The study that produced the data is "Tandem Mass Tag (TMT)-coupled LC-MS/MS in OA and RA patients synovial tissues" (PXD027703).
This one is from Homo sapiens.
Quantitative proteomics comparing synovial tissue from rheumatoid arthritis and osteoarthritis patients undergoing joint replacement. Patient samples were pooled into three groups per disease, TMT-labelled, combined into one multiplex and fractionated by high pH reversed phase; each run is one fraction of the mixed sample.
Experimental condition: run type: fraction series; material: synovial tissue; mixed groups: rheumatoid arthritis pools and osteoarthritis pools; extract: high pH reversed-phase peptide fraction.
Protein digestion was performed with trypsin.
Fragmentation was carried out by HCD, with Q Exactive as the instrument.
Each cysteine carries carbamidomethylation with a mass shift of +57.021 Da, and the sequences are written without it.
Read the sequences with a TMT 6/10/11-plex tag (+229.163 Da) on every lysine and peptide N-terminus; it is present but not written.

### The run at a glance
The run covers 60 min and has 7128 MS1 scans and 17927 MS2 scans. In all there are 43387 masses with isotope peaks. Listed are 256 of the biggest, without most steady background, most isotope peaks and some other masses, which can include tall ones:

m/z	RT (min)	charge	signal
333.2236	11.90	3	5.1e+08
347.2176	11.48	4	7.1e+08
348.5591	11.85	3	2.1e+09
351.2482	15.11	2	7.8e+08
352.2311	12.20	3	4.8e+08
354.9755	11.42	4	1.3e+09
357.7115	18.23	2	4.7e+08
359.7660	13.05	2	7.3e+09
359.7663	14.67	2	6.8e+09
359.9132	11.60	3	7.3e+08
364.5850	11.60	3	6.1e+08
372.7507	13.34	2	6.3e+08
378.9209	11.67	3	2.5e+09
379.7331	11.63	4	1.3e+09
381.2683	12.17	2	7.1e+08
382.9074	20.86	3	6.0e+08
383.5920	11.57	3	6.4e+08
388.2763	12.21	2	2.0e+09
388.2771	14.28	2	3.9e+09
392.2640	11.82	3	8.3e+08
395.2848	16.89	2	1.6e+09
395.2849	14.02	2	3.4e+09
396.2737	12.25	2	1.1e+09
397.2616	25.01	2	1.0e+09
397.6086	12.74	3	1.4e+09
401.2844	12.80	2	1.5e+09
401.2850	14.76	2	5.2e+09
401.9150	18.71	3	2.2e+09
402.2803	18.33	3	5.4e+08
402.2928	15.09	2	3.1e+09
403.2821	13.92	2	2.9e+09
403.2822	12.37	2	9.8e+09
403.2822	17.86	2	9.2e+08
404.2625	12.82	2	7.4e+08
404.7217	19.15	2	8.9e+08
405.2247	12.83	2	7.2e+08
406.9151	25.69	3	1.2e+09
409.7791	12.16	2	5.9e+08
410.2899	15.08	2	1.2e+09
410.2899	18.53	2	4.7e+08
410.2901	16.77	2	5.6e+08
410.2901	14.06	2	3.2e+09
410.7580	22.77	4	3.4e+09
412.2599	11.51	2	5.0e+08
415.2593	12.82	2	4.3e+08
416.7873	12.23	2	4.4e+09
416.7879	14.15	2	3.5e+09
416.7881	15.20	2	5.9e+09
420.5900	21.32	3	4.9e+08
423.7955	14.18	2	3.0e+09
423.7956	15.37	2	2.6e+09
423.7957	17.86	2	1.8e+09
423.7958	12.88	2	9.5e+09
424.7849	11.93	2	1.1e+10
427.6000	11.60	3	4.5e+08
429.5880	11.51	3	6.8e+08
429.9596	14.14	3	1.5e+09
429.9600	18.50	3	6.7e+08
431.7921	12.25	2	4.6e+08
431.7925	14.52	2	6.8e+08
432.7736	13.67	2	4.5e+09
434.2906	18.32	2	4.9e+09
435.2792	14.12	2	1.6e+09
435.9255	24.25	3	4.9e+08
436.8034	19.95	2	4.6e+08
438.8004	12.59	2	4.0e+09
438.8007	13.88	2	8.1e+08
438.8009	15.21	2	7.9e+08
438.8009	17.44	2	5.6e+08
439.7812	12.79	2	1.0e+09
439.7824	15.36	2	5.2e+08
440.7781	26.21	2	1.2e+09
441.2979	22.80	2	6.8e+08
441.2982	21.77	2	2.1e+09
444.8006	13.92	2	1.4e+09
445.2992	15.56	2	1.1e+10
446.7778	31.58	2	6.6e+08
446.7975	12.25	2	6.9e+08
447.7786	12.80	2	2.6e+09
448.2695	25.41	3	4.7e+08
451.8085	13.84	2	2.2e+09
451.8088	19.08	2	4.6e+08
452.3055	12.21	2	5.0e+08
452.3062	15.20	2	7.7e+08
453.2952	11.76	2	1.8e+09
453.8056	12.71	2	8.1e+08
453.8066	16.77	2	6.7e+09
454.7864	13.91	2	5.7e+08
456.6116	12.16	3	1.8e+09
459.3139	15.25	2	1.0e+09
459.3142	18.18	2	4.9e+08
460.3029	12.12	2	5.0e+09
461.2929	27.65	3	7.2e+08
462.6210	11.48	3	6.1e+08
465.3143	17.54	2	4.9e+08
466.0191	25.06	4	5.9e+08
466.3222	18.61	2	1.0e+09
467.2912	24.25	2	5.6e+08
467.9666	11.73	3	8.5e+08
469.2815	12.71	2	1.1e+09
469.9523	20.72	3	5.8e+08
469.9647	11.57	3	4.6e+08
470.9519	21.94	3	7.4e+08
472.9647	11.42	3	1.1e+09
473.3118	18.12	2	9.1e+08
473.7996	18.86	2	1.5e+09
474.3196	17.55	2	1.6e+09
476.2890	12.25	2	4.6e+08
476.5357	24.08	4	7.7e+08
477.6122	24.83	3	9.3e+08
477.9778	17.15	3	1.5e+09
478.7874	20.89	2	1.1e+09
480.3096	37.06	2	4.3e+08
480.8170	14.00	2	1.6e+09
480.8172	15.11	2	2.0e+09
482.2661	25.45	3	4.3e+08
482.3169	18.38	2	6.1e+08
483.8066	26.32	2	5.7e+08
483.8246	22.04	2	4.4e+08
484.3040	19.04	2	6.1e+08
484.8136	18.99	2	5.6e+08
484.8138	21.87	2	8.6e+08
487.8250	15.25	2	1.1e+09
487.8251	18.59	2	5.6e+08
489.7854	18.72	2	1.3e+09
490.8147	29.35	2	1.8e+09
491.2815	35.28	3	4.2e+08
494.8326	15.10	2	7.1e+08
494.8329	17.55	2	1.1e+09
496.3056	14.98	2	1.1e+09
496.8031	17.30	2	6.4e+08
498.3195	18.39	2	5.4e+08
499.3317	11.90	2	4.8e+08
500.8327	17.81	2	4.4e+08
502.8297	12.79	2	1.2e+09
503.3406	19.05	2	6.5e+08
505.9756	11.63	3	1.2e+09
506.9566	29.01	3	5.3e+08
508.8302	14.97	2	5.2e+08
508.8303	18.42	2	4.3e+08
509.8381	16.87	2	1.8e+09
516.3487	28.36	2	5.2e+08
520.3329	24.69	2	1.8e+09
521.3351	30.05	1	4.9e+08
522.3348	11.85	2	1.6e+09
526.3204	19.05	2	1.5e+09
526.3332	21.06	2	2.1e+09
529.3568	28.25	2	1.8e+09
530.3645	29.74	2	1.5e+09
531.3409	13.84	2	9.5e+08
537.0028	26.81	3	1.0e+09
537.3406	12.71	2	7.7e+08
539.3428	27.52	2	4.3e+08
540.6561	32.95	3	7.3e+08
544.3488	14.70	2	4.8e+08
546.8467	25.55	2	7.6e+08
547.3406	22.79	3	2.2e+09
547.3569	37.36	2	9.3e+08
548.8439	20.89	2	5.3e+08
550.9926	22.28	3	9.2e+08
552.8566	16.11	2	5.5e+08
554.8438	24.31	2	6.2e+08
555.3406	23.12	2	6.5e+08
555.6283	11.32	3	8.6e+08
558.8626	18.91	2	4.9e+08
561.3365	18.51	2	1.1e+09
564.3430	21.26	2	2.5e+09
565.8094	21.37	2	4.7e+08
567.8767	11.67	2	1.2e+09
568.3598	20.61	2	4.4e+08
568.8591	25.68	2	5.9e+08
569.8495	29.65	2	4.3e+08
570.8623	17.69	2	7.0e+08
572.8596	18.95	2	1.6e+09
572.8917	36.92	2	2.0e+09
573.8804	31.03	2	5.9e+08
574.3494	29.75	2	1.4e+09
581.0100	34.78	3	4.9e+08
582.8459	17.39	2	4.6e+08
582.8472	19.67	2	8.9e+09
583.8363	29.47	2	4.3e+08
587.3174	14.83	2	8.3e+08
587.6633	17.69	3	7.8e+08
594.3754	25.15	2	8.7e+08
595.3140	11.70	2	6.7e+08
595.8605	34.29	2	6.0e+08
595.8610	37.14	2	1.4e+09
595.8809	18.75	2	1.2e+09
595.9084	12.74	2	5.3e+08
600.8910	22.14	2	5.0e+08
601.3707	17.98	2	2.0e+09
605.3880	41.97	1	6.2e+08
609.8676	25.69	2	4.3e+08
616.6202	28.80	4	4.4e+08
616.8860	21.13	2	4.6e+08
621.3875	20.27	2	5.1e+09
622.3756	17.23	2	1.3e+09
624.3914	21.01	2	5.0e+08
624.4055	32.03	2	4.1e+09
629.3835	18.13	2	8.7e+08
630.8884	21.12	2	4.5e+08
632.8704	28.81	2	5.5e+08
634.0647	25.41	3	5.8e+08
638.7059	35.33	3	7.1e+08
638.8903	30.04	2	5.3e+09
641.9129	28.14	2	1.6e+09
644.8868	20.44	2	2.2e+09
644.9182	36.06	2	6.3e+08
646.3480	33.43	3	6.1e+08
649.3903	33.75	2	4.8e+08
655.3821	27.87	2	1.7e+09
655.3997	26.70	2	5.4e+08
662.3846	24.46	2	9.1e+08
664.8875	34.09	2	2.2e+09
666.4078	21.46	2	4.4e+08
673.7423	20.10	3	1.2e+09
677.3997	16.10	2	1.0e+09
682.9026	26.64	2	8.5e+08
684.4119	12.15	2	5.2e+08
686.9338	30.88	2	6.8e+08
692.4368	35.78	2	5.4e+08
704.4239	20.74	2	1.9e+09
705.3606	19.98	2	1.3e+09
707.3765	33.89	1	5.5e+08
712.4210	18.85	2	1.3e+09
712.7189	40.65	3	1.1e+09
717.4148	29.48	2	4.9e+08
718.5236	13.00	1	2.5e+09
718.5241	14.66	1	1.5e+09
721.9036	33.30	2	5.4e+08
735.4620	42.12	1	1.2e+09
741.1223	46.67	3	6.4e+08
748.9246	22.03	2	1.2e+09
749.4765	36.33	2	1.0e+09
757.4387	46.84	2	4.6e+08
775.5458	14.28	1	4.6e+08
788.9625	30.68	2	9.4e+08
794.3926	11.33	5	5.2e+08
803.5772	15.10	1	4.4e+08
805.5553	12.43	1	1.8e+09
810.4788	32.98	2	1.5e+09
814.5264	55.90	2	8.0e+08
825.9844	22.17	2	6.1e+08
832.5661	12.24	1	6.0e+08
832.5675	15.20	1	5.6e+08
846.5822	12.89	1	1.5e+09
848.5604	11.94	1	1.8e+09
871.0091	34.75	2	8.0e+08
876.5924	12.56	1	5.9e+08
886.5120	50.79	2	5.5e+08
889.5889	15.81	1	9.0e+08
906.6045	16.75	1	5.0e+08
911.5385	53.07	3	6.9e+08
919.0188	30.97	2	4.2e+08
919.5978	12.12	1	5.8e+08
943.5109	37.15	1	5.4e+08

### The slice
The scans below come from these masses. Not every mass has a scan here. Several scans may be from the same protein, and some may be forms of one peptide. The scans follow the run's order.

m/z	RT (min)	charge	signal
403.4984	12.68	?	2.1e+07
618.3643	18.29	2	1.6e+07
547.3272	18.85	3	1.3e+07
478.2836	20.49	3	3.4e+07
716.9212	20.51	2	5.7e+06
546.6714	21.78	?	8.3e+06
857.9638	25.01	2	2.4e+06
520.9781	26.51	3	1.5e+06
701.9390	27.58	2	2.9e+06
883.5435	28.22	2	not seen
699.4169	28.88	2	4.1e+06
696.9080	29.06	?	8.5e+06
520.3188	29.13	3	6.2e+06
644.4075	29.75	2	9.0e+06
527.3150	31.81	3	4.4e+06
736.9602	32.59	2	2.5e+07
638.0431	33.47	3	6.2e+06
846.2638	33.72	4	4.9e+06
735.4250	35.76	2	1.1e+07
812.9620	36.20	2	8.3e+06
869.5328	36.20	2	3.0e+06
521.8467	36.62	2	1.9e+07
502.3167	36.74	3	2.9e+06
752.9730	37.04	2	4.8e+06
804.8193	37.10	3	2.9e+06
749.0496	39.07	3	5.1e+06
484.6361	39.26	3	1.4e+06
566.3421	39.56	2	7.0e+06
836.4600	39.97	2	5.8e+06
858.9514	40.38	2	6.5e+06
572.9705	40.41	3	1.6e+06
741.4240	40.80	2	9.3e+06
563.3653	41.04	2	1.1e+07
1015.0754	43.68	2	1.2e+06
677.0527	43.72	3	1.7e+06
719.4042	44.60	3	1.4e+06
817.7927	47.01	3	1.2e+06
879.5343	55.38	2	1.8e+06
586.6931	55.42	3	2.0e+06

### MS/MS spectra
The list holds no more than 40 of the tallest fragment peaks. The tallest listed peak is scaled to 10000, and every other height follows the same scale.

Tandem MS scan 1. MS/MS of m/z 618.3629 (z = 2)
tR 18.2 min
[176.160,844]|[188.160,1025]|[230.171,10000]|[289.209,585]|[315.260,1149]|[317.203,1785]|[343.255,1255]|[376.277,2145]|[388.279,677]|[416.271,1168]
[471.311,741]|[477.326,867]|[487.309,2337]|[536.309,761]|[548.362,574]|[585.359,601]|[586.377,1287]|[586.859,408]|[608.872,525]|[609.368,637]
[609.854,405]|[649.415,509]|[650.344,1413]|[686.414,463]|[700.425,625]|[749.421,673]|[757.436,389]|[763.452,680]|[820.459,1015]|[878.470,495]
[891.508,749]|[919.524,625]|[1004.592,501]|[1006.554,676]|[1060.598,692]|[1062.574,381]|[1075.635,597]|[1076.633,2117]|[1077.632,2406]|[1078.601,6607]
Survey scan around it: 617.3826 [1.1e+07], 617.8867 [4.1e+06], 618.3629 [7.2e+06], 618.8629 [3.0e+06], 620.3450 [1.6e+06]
First choice: SVAVNCK
Est. probability: 99%
Annotated peaks: tag ion at 230.171, a1 at 289.209, b1 at 317.203, y1 at 376.277, a2 at 388.279, b2 at 416.271, b3 at 487.309, y2 at 536.309, b4 at 586.377, parent-NH3^2 at 609.854, y3 at 650.344, b5 at 700.425, y4 at 749.421, y5 at 820.459, y6 at 919.524

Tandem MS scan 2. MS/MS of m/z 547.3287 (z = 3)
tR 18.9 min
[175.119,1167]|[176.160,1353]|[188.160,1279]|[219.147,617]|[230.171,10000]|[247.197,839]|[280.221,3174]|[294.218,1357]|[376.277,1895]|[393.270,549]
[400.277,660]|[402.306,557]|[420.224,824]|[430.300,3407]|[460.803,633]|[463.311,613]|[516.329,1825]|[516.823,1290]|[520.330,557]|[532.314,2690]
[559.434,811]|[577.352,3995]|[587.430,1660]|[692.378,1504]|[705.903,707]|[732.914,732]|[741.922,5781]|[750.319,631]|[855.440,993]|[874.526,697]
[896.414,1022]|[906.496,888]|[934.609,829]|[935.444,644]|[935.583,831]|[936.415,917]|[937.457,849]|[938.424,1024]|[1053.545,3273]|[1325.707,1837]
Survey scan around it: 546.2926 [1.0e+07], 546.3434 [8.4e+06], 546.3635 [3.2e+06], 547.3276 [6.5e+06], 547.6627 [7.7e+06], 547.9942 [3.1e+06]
First choice: KPTYDGGSK
Est. probability: 99%
Annotated peaks: tag ion at 230.171, b1^2 at 294.218, y1 at 376.277, b3^2 at 393.270, y2 at 463.311, y3 at 520.330, b5^2 at 532.314, a1 at 559.434, y4 at 577.352, b1 at 587.430, y5 at 692.378, y6 at 855.440, y8 at 1053.545

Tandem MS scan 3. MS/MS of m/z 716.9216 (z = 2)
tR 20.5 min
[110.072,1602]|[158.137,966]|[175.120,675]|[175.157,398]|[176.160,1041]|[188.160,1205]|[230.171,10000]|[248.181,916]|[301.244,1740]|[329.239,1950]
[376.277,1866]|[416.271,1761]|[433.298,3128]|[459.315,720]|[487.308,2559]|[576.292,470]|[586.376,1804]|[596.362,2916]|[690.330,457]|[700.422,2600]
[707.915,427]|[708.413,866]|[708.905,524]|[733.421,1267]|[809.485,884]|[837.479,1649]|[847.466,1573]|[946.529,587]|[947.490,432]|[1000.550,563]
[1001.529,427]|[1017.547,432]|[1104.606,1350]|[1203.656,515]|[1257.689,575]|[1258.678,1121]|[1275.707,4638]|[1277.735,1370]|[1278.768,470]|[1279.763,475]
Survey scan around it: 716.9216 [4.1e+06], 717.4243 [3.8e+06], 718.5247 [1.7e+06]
First choice: VSAVNHYGK
Est. probability: 99%
Annotated peaks: imm H at 110.072, tag ion at 230.171, a1 at 301.244, b1 at 329.239, y1 at 376.277, b2 at 416.271, y2 at 433.298, a3 at 459.315, b3 at 487.308, b4 at 586.376, y3 at 596.362, b5 at 700.422, parent-H2O^2 at 707.915, parent-NH3^2 at 708.413, y4 at 733.421, a6 at 809.485, b6 at 837.479, y5 at 847.466, y6 at 946.529, b7 at 1000.550, y8 at 1104.606

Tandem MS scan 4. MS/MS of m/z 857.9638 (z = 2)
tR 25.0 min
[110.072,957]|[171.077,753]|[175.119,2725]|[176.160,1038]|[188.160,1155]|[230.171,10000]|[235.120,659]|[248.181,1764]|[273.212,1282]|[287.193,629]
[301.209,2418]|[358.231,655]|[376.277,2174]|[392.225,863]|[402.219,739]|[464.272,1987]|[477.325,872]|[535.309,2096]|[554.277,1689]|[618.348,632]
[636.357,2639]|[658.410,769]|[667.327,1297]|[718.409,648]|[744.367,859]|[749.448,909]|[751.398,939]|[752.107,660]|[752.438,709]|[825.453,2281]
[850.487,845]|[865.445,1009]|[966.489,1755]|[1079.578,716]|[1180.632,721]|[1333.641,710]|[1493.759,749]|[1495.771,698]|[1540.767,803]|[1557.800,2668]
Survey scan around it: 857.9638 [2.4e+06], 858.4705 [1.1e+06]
First choice: AYATITNNCTK
Est. probability: 99%
Annotated peaks: tag ion at 230.171, a1 at 273.212, b1 at 301.209, y1 at 376.277, b2 at 464.272, y2 at 477.325, b3 at 535.309, b4-H2O at 618.348, b4 at 636.357, b5 at 749.448, y4 at 751.398, b6 at 850.487, y5 at 865.445, y6 at 966.489, y7 at 1079.578, y8 at 1180.632

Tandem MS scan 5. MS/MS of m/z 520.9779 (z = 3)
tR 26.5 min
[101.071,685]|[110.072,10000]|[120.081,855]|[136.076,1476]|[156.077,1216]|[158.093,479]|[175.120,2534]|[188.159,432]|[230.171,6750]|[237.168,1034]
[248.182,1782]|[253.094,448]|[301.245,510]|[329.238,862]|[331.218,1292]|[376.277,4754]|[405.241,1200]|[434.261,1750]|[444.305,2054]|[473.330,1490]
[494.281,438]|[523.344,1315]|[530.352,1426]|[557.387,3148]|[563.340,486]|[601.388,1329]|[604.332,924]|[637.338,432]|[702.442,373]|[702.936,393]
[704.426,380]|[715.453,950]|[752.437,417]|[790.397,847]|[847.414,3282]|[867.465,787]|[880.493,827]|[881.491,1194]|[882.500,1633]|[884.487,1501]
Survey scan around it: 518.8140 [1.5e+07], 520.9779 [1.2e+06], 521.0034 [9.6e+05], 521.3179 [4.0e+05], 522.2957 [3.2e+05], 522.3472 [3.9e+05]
First choice: TIIHDTQFK
Est. probability: 99%
Annotated peaks: imm Q at 101.071, imm H at 110.072, imm F at 120.081, tag ion at 230.171, int HD at 253.094, b1 at 331.218, y1 at 376.277, b5^2 at 405.241, b2 at 444.305, y2 at 523.344, b3 at 557.387

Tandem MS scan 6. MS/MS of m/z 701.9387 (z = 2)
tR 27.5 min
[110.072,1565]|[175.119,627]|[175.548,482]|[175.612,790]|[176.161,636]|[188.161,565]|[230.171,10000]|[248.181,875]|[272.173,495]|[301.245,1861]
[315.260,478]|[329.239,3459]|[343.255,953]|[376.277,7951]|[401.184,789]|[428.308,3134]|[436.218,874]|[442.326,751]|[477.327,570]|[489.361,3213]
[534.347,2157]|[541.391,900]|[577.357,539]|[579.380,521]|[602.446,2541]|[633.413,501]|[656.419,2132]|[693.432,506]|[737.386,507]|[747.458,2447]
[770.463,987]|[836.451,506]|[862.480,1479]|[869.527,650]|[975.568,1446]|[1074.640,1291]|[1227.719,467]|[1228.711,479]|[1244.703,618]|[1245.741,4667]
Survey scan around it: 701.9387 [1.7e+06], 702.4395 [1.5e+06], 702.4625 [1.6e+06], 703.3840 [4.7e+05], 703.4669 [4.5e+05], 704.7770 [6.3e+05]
First choice: VVIDNVGTK
Est. probability: 99%
Annotated peaks: tag ion at 230.171, a1 at 301.245, b1 at 329.239, y1 at 376.277, b2 at 428.308, y2 at 477.327, y3 at 534.347, b3 at 541.391, y4 at 633.413, b4 at 656.419, parent-NH3^2 at 693.432, y5 at 747.458, b5 at 770.463, y6 at 862.480, b6 at 869.527, y7 at 975.568, y8 at 1074.640

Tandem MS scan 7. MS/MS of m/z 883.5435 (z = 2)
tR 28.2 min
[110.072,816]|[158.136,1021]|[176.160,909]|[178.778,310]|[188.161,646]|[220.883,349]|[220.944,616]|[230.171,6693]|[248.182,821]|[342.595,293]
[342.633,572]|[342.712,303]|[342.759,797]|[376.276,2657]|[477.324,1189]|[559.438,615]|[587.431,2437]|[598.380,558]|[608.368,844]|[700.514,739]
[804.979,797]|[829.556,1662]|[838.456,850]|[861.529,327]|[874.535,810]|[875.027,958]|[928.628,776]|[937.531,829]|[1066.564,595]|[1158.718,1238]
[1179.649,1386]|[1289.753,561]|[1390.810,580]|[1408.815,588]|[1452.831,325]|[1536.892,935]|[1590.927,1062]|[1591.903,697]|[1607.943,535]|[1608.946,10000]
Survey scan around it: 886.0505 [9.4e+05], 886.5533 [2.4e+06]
First choice: KLEVTEMTK
Est. probability: 99%
Annotated peaks: tag ion at 230.171, y1 at 376.276, y2 at 477.324, a1 at 559.438, b1 at 587.431, y3 at 608.368, b2 at 700.514, b3 at 829.556, y5 at 838.456, parent-H2O^2 at 874.535, parent-NH3^2 at 875.027, b4 at 928.628, y6 at 937.531, y7 at 1066.564, b6 at 1158.718, y8 at 1179.649, b7 at 1289.753, b8 at 1390.810

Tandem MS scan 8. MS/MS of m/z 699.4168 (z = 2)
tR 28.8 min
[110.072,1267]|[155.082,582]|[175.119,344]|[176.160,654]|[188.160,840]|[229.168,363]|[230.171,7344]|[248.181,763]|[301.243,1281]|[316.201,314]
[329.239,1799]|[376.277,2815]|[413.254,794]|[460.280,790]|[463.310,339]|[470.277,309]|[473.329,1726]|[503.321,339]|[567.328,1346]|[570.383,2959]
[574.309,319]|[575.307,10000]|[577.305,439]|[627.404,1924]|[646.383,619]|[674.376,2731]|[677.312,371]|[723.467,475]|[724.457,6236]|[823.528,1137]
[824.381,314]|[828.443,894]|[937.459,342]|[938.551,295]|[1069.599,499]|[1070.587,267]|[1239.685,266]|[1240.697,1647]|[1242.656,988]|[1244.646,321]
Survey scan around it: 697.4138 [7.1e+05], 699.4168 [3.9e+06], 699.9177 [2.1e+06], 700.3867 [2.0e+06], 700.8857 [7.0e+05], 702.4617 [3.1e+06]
First choice: VMDVPGPPK
Est. probability: 99%
Annotated peaks: int PG at 155.082, tag ion at 230.171, a1 at 301.243, b1 at 329.239, y1 at 376.277, b2 at 460.280, y2 at 473.329, y3 at 570.383, b3 at 575.307, y4 at 627.404, a4 at 646.383, b4 at 674.376, y5 at 724.457, y6 at 823.528, b6 at 828.443, y7 at 938.551, y8 at 1069.599

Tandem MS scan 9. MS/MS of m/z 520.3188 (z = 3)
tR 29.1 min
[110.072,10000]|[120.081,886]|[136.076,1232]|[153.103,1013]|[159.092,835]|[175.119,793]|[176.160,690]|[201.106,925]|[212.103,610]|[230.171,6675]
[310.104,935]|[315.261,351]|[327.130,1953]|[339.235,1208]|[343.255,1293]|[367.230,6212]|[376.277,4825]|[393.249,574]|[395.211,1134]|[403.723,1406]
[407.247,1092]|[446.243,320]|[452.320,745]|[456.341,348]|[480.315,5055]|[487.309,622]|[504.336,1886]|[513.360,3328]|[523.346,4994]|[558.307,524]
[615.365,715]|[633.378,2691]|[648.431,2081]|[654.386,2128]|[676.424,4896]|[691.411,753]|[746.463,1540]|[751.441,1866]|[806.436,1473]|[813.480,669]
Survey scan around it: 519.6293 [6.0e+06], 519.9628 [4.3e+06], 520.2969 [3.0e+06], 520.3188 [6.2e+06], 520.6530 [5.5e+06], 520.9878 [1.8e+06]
First choice: IIGYHLEQK
Est. probability: 99%
Annotated peaks: imm H at 110.072, imm Y at 136.076, tag ion at 230.171, a1 at 315.261, b1 at 343.255, y1 at 376.277, b5^2 at 407.247, b2 at 456.341, y2-NH3 at 487.309, y2 at 504.336, b3 at 513.360, y3-H2O at 615.365, y3 at 633.378, a4 at 648.431, b4 at 676.424, y4 at 746.463, b5 at 813.480
Likely co-fragmented peptide: HLPNDPMFK (3+), giving b2 at 480.315, y2 at 523.346, y3 at 654.386, b4 at 691.411, y4 at 751.441, b5 at 806.436

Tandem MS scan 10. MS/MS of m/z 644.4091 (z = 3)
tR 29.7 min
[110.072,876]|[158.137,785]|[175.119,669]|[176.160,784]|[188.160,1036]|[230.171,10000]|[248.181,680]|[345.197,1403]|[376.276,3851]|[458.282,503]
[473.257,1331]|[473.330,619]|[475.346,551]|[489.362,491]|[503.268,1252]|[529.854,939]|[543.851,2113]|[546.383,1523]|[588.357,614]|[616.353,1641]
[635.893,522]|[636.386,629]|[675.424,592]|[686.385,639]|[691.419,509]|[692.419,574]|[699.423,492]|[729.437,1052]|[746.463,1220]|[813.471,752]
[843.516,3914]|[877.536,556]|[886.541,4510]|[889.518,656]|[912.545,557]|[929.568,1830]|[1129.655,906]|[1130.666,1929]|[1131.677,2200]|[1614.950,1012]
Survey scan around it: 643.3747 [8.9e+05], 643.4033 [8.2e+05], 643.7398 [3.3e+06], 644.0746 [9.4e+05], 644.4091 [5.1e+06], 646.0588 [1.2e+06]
First choice: DGTLLKPAEGIK selected as M+2
Est. probability: 99%
Annotated peaks: tag ion at 230.171, b1 at 345.197, y1 at 376.276, y2 at 489.362, b3 at 503.268, b6^2 at 543.851, y3 at 546.383, a4 at 588.357, b4 at 616.353, y4 at 675.424, b9^2 at 692.419, b5 at 729.437, y5 at 746.463, y6 at 843.516

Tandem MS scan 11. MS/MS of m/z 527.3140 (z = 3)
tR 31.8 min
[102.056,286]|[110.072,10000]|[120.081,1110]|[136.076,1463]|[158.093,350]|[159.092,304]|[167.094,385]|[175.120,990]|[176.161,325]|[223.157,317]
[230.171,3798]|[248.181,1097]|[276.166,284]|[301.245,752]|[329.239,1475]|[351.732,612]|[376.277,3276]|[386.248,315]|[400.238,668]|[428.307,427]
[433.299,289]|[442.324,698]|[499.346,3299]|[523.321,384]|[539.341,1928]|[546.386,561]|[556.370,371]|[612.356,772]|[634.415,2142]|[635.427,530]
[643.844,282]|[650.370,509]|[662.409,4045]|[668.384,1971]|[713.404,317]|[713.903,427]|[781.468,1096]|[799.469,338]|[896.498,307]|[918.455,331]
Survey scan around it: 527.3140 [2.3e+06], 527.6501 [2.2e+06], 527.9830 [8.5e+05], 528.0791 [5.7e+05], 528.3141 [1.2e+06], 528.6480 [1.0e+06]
First choice: VIGYHLEYK
Est. probability: 99%
Annotated peaks: imm E at 102.056, imm H at 110.072, imm Y at 136.076, tag ion at 230.171, a1 at 301.245, b1 at 329.239, y1 at 376.277, b5^2 at 400.238, b2 at 442.324, b3 at 499.346, y2 at 539.341, a4 at 634.415, y3-H2O at 650.370, b4 at 662.409, y3 at 668.384, y4 at 781.468, b5 at 799.469

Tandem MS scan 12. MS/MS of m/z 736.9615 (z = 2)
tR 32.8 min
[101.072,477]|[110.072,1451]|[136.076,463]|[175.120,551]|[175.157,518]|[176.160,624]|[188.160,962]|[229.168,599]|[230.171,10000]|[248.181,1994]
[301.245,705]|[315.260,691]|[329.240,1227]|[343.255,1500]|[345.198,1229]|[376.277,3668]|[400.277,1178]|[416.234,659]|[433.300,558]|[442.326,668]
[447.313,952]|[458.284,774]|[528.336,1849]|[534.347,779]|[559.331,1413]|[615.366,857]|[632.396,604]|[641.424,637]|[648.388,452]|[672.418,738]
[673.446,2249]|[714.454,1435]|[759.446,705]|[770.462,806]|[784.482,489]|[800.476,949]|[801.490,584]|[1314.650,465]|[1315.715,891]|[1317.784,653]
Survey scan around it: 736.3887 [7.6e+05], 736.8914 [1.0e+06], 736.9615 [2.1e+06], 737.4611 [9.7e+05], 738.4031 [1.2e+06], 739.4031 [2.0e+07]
First choice: DLTIQPSLK
Est. probability: 99%
Annotated peaks: imm Q at 101.072, tag ion at 230.171, b1 at 345.198, y1 at 376.277, b2 at 458.284, b3 at 559.331, b4 at 672.418, y4 at 673.446, y5-NH3 at 784.482, b5 at 800.476

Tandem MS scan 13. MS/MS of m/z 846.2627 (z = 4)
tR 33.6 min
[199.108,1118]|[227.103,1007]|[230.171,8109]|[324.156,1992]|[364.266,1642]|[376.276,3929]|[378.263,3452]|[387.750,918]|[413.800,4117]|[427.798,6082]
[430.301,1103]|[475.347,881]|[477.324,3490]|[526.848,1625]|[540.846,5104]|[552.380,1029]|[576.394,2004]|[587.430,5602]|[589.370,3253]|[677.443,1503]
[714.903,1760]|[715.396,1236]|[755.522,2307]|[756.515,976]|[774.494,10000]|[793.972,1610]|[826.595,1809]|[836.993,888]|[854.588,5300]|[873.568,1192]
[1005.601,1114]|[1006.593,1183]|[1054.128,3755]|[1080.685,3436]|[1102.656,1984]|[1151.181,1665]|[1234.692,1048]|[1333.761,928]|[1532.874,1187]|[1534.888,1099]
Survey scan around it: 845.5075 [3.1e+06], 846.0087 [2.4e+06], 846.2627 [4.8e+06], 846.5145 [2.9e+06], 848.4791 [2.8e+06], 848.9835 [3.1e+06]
First choice: KPAVPEPPPPKPVEEVEVPTVTK selected as M+1
Est. probability: 99%
Annotated peaks: int PT at 199.108, int PE at 227.103, tag ion at 230.171, int PEP at 324.156, y1 at 376.276, b3^2 at 378.263, y5^2 at 387.750, b4^2 at 427.798, y2 at 477.324, b6^2 at 540.846, y3 at 576.394, b1 at 587.430, b7^2 at 589.370, y4 at 677.443, b3 at 755.522, y5 at 774.494, a4 at 826.595, b4 at 854.588, y6 at 873.568, y14^2 at 1005.601, y15^2 at 1054.128, b6 at 1080.685, y16^2 at 1102.656, y17^2 at 1151.181

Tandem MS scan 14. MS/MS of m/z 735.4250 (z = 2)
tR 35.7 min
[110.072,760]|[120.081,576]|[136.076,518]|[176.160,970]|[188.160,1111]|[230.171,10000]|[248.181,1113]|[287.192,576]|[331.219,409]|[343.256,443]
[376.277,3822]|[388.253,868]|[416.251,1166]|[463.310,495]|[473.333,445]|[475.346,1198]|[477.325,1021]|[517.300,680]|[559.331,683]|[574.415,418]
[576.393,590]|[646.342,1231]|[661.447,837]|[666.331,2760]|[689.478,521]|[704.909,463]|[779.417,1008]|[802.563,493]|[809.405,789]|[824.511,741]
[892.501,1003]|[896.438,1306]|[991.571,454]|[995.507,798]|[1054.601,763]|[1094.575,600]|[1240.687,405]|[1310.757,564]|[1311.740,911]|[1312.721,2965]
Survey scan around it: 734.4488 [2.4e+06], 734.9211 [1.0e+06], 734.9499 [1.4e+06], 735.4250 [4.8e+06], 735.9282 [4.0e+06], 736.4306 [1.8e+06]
First choice: WTEYSVVK
Est. probability: 99%
Annotated peaks: imm Y at 136.076, tag ion at 230.171, y1 at 376.277, a1 at 388.253, b1 at 416.251, y2 at 475.346, b2 at 517.300, y3 at 574.415, b3 at 646.342, y4 at 661.447, b4 at 809.405, y5 at 824.511, b5 at 896.438, b6 at 995.507, y7 at 1054.601, b7 at 1094.575
Likely co-fragmented peptide: GTYDILVTK (2+), giving y2 at 477.325, y3 at 576.393, b4 at 666.331, y4 at 689.478, b5 at 779.417, y5 at 802.563, b6 at 892.501, b7 at 991.571

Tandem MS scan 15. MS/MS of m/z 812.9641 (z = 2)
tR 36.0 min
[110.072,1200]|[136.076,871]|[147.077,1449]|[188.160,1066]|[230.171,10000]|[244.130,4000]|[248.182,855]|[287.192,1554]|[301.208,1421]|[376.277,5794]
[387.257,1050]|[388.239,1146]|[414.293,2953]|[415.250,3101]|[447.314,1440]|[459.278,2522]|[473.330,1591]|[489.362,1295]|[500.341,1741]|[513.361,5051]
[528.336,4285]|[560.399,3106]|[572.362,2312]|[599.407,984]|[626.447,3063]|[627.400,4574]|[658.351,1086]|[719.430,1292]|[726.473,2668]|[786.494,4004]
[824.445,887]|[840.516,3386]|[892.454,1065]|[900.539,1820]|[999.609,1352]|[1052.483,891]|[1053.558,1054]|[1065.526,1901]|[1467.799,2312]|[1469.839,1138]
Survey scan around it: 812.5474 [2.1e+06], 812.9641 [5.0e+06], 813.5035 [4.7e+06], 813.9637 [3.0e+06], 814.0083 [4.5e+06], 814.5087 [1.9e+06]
First choice: GTAIFACDIAK
Est. probability: 99%
Annotated peaks: tag ion at 230.171, b1 at 287.192, y1 at 376.277, b2 at 388.239, y2 at 447.314, b3 at 459.278, y3 at 560.399, b4 at 572.362, b5 at 719.430, y7 at 1053.558, b8 at 1065.526

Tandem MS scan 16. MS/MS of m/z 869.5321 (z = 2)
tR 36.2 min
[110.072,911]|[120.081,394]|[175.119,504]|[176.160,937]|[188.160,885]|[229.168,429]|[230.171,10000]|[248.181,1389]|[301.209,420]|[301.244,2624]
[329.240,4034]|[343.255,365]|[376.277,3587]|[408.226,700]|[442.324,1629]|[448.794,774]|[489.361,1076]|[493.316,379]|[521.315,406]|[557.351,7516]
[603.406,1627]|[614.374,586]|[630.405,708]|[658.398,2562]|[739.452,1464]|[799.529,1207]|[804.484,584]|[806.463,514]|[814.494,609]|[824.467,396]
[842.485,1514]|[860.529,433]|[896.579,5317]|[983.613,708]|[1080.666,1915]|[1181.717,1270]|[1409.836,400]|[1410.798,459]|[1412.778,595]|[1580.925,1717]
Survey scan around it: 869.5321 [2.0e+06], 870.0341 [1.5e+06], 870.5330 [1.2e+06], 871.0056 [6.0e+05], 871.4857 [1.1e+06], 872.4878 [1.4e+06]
First choice: VLDTPSPPVNLK
Est. probability: 99%
Annotated peaks: tag ion at 230.171, a1 at 301.244, b1 at 329.240, y1 at 376.277, int PPVN at 408.226, b2 at 442.324, y6^2 at 448.794, y2 at 489.361, b3 at 557.351, y3 at 603.406, a4 at 630.405, b4 at 658.398, y5 at 799.529, a6 at 814.494, b6-H2O at 824.467, b6 at 842.485, parent-H2O^2 at 860.529, y6 at 896.579, y7 at 983.613, y8 at 1080.666, y9 at 1181.717, y11 at 1409.836

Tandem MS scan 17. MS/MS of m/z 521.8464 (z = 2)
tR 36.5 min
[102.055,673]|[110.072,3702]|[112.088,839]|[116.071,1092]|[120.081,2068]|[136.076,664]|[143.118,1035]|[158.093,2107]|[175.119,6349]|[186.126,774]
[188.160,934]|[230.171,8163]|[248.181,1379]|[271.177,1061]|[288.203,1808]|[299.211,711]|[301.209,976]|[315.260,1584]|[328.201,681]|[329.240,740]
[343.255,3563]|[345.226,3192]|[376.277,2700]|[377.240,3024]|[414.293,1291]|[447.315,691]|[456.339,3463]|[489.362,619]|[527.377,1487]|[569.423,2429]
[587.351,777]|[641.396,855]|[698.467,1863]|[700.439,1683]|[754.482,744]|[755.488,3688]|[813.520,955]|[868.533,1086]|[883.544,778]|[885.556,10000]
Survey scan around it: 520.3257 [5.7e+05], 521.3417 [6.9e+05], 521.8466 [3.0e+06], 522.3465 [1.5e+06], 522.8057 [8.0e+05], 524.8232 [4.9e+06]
First choice: LIIEGIR
Est. probability: 95%
Annotated peaks: imm E at 102.055, imm R-NH3 at 112.088, y1-NH3 at 158.093, y1 at 175.119, tag ion at 230.171, y2-NH3 at 271.177, y2 at 288.203, a1 at 315.260, y3-NH3 at 328.201, b1 at 343.255, y3 at 345.226, b2 at 456.339, b3 at 569.423, y5 at 587.351, b4 at 698.467, y6 at 700.439, b5 at 755.488

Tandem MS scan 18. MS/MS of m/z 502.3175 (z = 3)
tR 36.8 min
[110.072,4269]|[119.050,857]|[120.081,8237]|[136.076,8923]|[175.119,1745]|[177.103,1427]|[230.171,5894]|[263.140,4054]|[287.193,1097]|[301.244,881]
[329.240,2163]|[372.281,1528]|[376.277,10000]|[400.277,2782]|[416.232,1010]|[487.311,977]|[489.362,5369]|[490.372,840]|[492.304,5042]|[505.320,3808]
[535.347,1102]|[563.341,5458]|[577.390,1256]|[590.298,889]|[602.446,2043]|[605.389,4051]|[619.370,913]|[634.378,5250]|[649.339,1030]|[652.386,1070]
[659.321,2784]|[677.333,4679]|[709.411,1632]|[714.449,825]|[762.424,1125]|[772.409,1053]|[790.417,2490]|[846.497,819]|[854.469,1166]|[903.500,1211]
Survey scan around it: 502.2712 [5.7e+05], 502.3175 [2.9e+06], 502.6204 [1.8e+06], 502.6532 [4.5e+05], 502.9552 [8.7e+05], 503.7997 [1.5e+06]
First choice: ADSSSILIIK
Est. probability: 99%
Annotated peaks: tag ion at 230.171, y1 at 376.277, b2 at 416.232, y2 at 489.362, b4 at 590.298, y3 at 602.446, a5 at 649.339, b5-H2O at 659.321, b5 at 677.333, a6 at 762.424, b6-H2O at 772.409, b6 at 790.417, b7 at 903.500

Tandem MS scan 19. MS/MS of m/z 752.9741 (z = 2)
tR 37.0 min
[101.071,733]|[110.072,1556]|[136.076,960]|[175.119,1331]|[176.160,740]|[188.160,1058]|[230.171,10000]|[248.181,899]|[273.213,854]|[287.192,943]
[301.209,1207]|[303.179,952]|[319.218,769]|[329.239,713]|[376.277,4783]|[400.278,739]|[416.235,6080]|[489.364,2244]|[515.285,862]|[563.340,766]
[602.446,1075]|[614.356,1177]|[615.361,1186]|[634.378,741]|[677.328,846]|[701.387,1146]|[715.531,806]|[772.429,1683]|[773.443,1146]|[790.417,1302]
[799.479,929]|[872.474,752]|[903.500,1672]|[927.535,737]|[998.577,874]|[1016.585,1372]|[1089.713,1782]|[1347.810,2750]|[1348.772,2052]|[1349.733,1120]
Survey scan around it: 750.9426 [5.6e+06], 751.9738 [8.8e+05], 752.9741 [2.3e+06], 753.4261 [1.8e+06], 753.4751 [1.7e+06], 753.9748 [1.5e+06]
The same neutral mass as scan 18, at another charge and at about the same time. Recurring here: that scan's b2, b5, b6, b7, y1, y2 and y3.
First choice: ADSSSILIIK
Est. probability: 99%
Annotated peaks: tag ion at 230.171, a1 at 273.213, b1 at 301.209, y1 at 376.277, b2 at 416.235, y2 at 489.364, y3 at 602.446, b5 at 677.328, y4 at 715.531, b6 at 790.417, b7 at 903.500, b8-H2O at 998.577, b8 at 1016.585, y8 at 1089.713

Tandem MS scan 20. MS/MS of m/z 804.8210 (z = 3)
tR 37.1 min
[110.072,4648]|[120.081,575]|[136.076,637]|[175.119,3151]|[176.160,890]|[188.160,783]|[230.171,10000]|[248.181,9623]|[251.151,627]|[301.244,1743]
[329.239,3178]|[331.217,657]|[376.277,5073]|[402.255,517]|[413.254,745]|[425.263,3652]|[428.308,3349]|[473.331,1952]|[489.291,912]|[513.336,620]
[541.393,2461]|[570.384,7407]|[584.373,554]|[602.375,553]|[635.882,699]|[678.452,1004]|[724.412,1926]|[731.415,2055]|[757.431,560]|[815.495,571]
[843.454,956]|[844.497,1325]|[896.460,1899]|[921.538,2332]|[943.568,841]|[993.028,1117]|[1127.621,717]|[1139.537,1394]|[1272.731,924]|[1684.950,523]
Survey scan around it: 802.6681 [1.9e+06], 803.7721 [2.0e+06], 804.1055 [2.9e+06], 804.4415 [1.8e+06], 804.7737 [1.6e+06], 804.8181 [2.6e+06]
First choice: TASIEIVTLDKPDPPK selected as M+1
Est. probability: 99%
Annotated peaks: tag ion at 230.171, b1 at 331.217, y1 at 376.277, b2 at 402.255, y2 at 473.331, b3 at 489.291, y3 at 570.384, b4 at 602.375, b5 at 731.415, b11^2 at 815.495, b6 at 844.497, b13^2 at 921.538, b7 at 943.568, b10 at 1272.731

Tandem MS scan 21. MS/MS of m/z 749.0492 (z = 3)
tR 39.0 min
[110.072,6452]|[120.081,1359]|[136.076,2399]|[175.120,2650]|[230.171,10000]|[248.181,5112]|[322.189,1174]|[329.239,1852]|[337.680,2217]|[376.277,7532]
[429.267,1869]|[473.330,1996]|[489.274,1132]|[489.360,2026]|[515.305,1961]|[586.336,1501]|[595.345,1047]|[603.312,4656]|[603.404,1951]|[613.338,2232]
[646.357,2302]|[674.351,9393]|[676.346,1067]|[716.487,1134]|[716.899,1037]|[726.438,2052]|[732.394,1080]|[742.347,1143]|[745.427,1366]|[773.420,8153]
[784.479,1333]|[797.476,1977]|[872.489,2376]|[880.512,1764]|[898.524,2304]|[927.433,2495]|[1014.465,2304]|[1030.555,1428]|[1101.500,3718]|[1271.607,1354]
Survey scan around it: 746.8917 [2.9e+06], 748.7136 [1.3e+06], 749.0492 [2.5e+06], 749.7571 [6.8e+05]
First choice: VCNAVVTGLSSGQEYQFR selected as M+1
Est. probability: 99%
Annotated peaks: imm F at 120.081, imm Y at 136.076, y1 at 175.120, tag ion at 230.171, y2 at 322.189, b1 at 329.239, b2 at 489.274, b3 at 603.312, a4 at 646.357, b4 at 674.351, y5 at 742.347, a5 at 745.427, b5 at 773.420, b6 at 872.489, y7 at 927.433, y8 at 1014.465, b8 at 1030.555, y9 at 1101.500, y11 at 1271.607

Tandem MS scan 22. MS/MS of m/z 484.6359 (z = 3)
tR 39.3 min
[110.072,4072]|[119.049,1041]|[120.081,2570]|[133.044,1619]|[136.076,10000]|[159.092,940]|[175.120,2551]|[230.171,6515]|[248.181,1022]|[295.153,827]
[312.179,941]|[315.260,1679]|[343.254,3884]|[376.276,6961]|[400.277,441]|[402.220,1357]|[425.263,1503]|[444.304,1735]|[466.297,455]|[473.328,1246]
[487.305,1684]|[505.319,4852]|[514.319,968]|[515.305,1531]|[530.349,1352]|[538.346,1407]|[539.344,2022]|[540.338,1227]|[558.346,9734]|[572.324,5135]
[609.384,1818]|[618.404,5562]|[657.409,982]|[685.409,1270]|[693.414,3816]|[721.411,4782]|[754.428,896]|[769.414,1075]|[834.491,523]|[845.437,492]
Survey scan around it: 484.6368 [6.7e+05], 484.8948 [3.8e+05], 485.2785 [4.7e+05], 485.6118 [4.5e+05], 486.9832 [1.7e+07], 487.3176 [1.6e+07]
First choice: ITNYIIEK
Est. probability: 45%
Lower-ranked matches: ITNYILEK, probability 45%; ITNYLLEK, probability 10%
Mass alone cannot separate the I and L versions.
Annotated peaks, taking the likeliest candidate: imm Y at 136.076, tag ion at 230.171, a1 at 315.260, b1 at 343.254, y1 at 376.276, b2 at 444.304, y2-H2O at 487.305, y2 at 505.319, a3 at 530.349, b3-H2O at 540.338, b3 at 558.346, y3 at 618.404, a4 at 693.414, b4 at 721.411, b5 at 834.491

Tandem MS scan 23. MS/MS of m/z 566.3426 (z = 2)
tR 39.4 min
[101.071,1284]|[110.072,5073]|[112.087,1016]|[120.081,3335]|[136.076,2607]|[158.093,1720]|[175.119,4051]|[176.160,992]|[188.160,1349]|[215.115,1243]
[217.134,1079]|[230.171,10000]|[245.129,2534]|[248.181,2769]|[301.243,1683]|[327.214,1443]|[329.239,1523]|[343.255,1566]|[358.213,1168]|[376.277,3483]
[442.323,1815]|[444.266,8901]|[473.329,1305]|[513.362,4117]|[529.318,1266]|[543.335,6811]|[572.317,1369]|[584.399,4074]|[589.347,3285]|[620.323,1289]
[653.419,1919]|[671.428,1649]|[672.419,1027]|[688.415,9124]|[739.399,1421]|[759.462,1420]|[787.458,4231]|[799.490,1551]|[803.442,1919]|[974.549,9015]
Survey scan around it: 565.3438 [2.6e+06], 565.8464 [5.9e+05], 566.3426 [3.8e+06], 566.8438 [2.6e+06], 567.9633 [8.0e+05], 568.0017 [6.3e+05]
First choice: VDVPFIGR
Est. probability: 99%
Annotated peaks: imm R-NH3 at 112.087, imm F at 120.081, y1-NH3 at 158.093, y1 at 175.119, y2-NH3 at 215.115, int PF-CO at 217.134, tag ion at 230.171, int PF at 245.129, a1 at 301.243, y3-H2O at 327.214, b1 at 329.239, int PFI at 358.213, b2 at 444.266, b3 at 543.335, y5-NH3 at 572.317, y5 at 589.347, y6 at 688.415, a5 at 759.462, b5 at 787.458, y7 at 803.442

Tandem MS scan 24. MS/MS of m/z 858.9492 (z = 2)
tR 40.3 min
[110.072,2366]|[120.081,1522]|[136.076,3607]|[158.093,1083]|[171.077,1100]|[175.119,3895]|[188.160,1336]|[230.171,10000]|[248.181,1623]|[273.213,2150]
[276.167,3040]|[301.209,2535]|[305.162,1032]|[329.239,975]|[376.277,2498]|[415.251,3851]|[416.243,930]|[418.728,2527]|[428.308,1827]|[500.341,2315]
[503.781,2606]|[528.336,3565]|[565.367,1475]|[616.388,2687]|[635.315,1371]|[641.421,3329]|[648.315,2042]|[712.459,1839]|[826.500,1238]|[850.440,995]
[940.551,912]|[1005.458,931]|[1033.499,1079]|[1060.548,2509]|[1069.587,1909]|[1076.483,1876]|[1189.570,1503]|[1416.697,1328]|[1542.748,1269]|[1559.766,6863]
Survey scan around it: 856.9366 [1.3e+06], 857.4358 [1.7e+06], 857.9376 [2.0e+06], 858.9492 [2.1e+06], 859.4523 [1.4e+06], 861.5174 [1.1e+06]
First choice: ANLLANNEYYFR
Est. probability: 99%
Annotated peaks: imm F at 120.081, imm Y at 136.076, y1-NH3 at 158.093, y1 at 175.119, tag ion at 230.171, a1 at 273.213, b1 at 301.209, y2-NH3 at 305.162, b2 at 415.251, a3 at 500.341, b3 at 528.336, b4 at 641.421, y4 at 648.315, b5 at 712.459, b6 at 826.500, parent-NH3^2 at 850.440, b7 at 940.551, b8 at 1069.587, y8 at 1076.483, y9 at 1189.570, y11 at 1416.697

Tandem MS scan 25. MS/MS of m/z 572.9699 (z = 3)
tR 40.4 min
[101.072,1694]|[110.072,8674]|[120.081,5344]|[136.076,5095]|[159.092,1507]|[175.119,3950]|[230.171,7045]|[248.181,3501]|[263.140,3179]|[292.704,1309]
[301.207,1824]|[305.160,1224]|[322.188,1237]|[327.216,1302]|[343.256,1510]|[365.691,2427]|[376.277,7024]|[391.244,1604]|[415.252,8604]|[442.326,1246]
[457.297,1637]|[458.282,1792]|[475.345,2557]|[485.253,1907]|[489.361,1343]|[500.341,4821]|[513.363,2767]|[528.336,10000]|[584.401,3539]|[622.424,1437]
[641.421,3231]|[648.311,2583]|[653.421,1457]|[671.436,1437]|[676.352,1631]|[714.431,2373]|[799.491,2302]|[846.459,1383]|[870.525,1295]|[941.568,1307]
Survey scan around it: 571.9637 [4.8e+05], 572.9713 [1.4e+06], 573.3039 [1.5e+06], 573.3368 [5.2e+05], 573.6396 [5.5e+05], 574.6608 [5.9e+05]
Same neutral mass as scan 24, at another charge and at about the same time. The peaks in common include scan 24's b1, b2, b3, b4, y1 and y4.
First choice: ANLLANNEYYFR
Est. probability: 99%
Annotated peaks: imm F at 120.081, imm Y at 136.076, y1 at 175.119, tag ion at 230.171, b1 at 301.207, y2-NH3 at 305.160, y2 at 322.188, b2 at 415.252, y3 at 485.253, a3 at 500.341, b3 at 528.336, b4 at 641.421, y4 at 648.311

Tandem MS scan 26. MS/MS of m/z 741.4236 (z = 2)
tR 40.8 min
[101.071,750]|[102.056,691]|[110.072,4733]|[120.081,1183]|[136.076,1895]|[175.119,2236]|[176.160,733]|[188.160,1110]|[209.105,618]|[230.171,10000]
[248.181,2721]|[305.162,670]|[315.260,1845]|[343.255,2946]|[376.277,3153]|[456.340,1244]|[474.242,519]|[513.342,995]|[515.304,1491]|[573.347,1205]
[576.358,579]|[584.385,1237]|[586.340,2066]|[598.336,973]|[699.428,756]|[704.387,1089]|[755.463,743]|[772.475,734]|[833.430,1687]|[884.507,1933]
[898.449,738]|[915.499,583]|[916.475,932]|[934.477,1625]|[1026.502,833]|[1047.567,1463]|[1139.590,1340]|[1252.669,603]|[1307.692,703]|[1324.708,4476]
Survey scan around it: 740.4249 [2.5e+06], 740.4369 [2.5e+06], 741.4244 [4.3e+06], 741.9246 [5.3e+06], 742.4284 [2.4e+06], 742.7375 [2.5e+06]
First choice: LIQGNEYIFR
Est. probability: 99%
Annotated peaks: imm Q at 101.071, imm E at 102.056, imm F at 120.081, imm Y at 136.076, y1 at 175.119, tag ion at 230.171, y2-NH3 at 305.162, a1 at 315.260, b1 at 343.255, b2 at 456.340, y4 at 598.336, b5 at 755.463, b6 at 884.507, y7 at 898.449, y8 at 1026.502, b7 at 1047.567, y9 at 1139.590

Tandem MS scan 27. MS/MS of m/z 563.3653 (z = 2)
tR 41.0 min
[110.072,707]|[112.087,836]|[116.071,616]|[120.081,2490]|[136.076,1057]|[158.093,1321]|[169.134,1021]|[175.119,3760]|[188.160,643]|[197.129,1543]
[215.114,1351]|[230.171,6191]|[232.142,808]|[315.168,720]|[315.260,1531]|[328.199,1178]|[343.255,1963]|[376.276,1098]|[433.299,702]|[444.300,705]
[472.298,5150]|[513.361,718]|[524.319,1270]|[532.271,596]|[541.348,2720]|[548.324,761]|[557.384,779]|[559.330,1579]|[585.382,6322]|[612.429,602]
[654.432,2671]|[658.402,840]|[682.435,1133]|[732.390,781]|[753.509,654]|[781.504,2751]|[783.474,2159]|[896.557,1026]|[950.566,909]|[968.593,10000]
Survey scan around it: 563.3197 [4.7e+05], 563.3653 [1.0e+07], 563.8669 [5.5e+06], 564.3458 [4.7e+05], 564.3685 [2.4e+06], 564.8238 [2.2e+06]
First choice: IEIPVIGR
Est. probability: 99%
Annotated peaks: imm R-NH3 at 112.087, y1-NH3 at 158.093, int PV-CO at 169.134, y1 at 175.119, int PV at 197.129, y2-NH3 at 215.114, tag ion at 230.171, y2 at 232.142, a1 at 315.260, y3-NH3 at 328.199, b1 at 343.255, b2 at 472.298, y5-NH3 at 524.319, y5 at 541.348, a3 at 557.384, b3 at 585.382, y6 at 654.432, b4 at 682.435, a5 at 753.509, b5 at 781.504, y7 at 783.474

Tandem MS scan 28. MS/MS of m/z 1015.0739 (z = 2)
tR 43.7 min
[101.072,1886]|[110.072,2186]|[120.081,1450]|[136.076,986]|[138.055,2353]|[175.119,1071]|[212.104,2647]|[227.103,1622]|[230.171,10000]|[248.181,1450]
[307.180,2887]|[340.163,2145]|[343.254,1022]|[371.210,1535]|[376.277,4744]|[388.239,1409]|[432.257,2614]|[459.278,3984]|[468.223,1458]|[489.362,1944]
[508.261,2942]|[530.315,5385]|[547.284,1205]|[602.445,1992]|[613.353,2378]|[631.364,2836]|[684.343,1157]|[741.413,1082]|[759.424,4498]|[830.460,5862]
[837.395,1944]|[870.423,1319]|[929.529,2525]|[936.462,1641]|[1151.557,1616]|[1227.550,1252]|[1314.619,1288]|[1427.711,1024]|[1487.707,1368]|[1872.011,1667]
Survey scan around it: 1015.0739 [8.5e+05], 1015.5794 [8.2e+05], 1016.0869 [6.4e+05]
First choice: YDGGSQVTNYILLK
Est. probability: 99%
Annotated peaks: imm Q at 101.072, imm Y at 136.076, tag ion at 230.171, y1 at 376.277, y2 at 489.362, b2 at 508.261, y3 at 602.445, b6 at 837.395, b7 at 936.462, b9 at 1151.557, b10 at 1314.619, b11 at 1427.711

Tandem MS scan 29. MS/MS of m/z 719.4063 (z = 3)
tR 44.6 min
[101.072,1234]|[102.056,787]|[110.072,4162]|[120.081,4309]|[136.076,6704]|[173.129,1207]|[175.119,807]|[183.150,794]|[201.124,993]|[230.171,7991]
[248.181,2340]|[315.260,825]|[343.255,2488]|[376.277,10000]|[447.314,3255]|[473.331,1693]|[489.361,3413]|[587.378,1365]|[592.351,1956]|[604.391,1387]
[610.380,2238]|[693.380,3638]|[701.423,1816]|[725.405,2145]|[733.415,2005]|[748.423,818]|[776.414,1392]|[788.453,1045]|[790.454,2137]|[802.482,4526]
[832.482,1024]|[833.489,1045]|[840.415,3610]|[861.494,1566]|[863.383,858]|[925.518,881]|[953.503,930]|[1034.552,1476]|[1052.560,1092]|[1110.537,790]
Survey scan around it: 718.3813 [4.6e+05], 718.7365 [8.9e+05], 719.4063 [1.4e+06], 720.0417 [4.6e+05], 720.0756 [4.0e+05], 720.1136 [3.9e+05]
First choice: LPFNTYSIQAGEDLK selected as M+2
Est. probability: 99%
Annotated peaks: imm Q at 101.072, imm E at 102.056, imm F at 120.081, imm Y at 136.076, int SI-CO at 173.129, int SI at 201.124, tag ion at 230.171, a1 at 315.260, b1 at 343.255, y1 at 376.277, y2 at 489.361, b3 at 587.378, y3 at 604.391, b4 at 701.423, y5 at 790.454, y6 at 861.494, b7-H2O at 1034.552, b7 at 1052.560

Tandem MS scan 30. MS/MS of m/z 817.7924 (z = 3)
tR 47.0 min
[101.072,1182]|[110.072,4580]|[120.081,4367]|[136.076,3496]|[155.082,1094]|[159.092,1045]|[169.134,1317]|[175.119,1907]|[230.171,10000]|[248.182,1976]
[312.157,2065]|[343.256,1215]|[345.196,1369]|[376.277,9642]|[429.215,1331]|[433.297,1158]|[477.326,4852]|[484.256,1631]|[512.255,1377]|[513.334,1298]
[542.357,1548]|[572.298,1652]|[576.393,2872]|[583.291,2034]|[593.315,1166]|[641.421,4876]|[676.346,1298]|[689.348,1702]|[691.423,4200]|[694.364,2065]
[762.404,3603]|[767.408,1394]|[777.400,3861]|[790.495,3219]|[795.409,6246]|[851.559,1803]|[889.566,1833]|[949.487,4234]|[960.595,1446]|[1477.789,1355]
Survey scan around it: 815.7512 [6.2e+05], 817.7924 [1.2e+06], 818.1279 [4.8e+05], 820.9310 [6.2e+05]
First choice: DTFTTPGPPYALAVVDVTK selected as M+1
Est. probability: 99%
Annotated peaks: imm F at 120.081, imm Y at 136.076, int PG at 155.082, tag ion at 230.171, b1 at 345.196, y1 at 376.277, int PPYA at 429.215, y2 at 477.326, int PGPPY at 512.255, y3 at 576.393, int PGPPYA at 583.291, b3 at 593.315, b4-H2O at 676.346, y4 at 691.423, b4 at 694.364, b5-H2O at 777.400, y5 at 790.495, b5 at 795.409, y6 at 889.566, b7 at 949.487, y7 at 960.595

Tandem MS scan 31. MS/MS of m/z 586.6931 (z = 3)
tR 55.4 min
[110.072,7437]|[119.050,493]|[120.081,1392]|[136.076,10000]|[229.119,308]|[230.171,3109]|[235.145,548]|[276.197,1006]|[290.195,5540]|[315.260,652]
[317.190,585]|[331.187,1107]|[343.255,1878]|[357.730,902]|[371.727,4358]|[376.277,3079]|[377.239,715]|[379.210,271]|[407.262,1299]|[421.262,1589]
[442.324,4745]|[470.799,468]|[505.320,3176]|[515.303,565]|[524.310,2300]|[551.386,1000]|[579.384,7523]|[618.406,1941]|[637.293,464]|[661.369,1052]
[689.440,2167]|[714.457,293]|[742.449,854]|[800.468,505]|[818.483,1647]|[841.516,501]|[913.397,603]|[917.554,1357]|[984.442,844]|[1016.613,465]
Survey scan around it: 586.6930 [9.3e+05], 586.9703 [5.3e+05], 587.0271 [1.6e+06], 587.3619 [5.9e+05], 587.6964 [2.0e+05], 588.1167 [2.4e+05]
First choice: IVHYVVEALEK
Est. probability: 99%
Annotated peaks: imm H at 110.072, imm Y at 136.076, int VE at 229.119, tag ion at 230.171, b3^2 at 290.195, a1 at 315.260, b1 at 343.255, b4^2 at 371.727, y1 at 376.277, b5^2 at 421.262, b2 at 442.324, b6^2 at 470.799, y2 at 505.320, a3 at 551.386, b3 at 579.384, y3 at 618.406, y4 at 689.440, a4 at 714.457, b4 at 742.449, y5-H2O at 800.468, y5 at 818.483, b5 at 841.516, y6 at 917.554

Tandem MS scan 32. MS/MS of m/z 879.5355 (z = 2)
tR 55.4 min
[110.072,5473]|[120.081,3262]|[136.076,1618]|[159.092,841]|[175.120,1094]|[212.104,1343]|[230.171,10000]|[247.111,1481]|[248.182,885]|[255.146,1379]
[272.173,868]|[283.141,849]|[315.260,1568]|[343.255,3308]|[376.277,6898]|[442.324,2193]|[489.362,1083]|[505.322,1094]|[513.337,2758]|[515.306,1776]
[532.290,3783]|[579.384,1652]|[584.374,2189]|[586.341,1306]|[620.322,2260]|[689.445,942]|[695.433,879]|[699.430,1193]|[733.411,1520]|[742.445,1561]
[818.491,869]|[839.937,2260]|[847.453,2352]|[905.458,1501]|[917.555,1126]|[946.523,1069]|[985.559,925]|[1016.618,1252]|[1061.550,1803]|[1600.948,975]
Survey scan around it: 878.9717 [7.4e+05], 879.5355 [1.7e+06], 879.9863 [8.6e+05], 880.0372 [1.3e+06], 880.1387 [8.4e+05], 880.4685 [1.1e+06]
The same neutral mass as scan 31, at another charge and at about the same time. Recurring here: scan 31's b2, b3, b4, y1, y2, y4, y5 and y6.
First choice: IVHYVVEALEK
Est. probability: 99%
Annotated peaks: imm H at 110.072, imm Y at 136.076, tag ion at 230.171, a1 at 315.260, b1 at 343.255, y1 at 376.277, b2 at 442.324, y2 at 505.322, b3 at 579.384, y4 at 689.445, b4 at 742.445, y5 at 818.491, y6 at 917.555, y7 at 1016.618

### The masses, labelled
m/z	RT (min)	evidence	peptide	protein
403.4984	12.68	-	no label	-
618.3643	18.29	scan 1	SVAVNCK	TTN
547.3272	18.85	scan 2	KPTYDGGSK	TTN
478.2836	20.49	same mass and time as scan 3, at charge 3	VSAVNHYGK	TTN
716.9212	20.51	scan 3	VSAVNHYGK	TTN
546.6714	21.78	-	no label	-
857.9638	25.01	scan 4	AYATITNNCTK	TTN
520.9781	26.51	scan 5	TIIHDTQFK	TTN
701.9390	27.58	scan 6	VVIDNVGTK	TTN
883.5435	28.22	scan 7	KLEVTEMTK	TTN
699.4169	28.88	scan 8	VMDVPGPPK	TTN
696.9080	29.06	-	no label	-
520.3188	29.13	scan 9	IIGYHLEQK	TTN
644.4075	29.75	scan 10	DGTLLKPAEGIK selected as M+2	TTN
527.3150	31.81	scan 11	VIGYHLEYK	TTN
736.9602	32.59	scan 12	DLTIQPSLK	TTN
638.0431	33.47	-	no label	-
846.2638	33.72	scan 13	KPAVPEPPPPKPVEEVEVPTVTK selected as M+1	TTN
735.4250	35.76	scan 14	WTEYSVVK	TTN
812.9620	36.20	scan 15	GTAIFACDIAK	TTN
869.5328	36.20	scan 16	VLDTPSPPVNLK	TTN
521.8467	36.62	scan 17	LIIEGIR	TTN (or a close relative)
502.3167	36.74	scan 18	ADSSSILIIK	TTN
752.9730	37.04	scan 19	ADSSSILIIK	TTN
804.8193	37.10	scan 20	TASIEIVTLDKPDPPK selected as M+1	TTN
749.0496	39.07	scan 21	VCNAVVTGLSSGQEYQFR selected as M+1	TTN
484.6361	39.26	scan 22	ITNYIIEK (I or L uncertain)	TTN (or a close relative)
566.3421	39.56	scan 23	VDVPFIGR	TTN
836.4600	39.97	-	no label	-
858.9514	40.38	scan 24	ANLLANNEYYFR	TTN
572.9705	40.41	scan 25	ANLLANNEYYFR	TTN
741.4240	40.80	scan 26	LIQGNEYIFR	TTN
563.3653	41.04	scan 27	IEIPVIGR	TTN
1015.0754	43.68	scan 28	YDGGSQVTNYILLK	TTN
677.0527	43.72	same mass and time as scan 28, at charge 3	YDGGSQVTNYILLK	TTN
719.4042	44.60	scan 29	LPFNTYSIQAGEDLK selected as M+2	TTN
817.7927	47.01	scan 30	DTFTTPGPPYALAVVDVTK selected as M+1	TTN
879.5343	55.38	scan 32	IVHYVVEALEK	TTN
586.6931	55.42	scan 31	IVHYVVEALEK	TTN

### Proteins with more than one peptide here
- Scans 1, 2, 3, 4, 5, 6, 7, 8, 9, 10, 11, 12, 13, 14, 15, 16, 17, 18, 19, 20, 21, 22, 23, 24, 25, 26, 27, 28, 29, 30, 31 and 32: 29 peptides of Titin (TTN, Q8WZ42). These scans cover residues 11901-11923, 12248-12258, 12849-12855, 15106-15124, 16077-16085, 16835-16843, 17871-17878, 18989-19000, 19731-19739, 19774-19781, 19877-19886, 20259-20270, 21463-21481, 23094-23101, 23388-23396, 23957-23968, 24239-24254, 24402-24410, 25194-25211, 25234-25265, 25463-25471, 26171-26181, 26545-26553, 26799-26805, 27333-27343 and 27523-27536 of its 34350 residues. 2 of the peptides could also come from a close relative.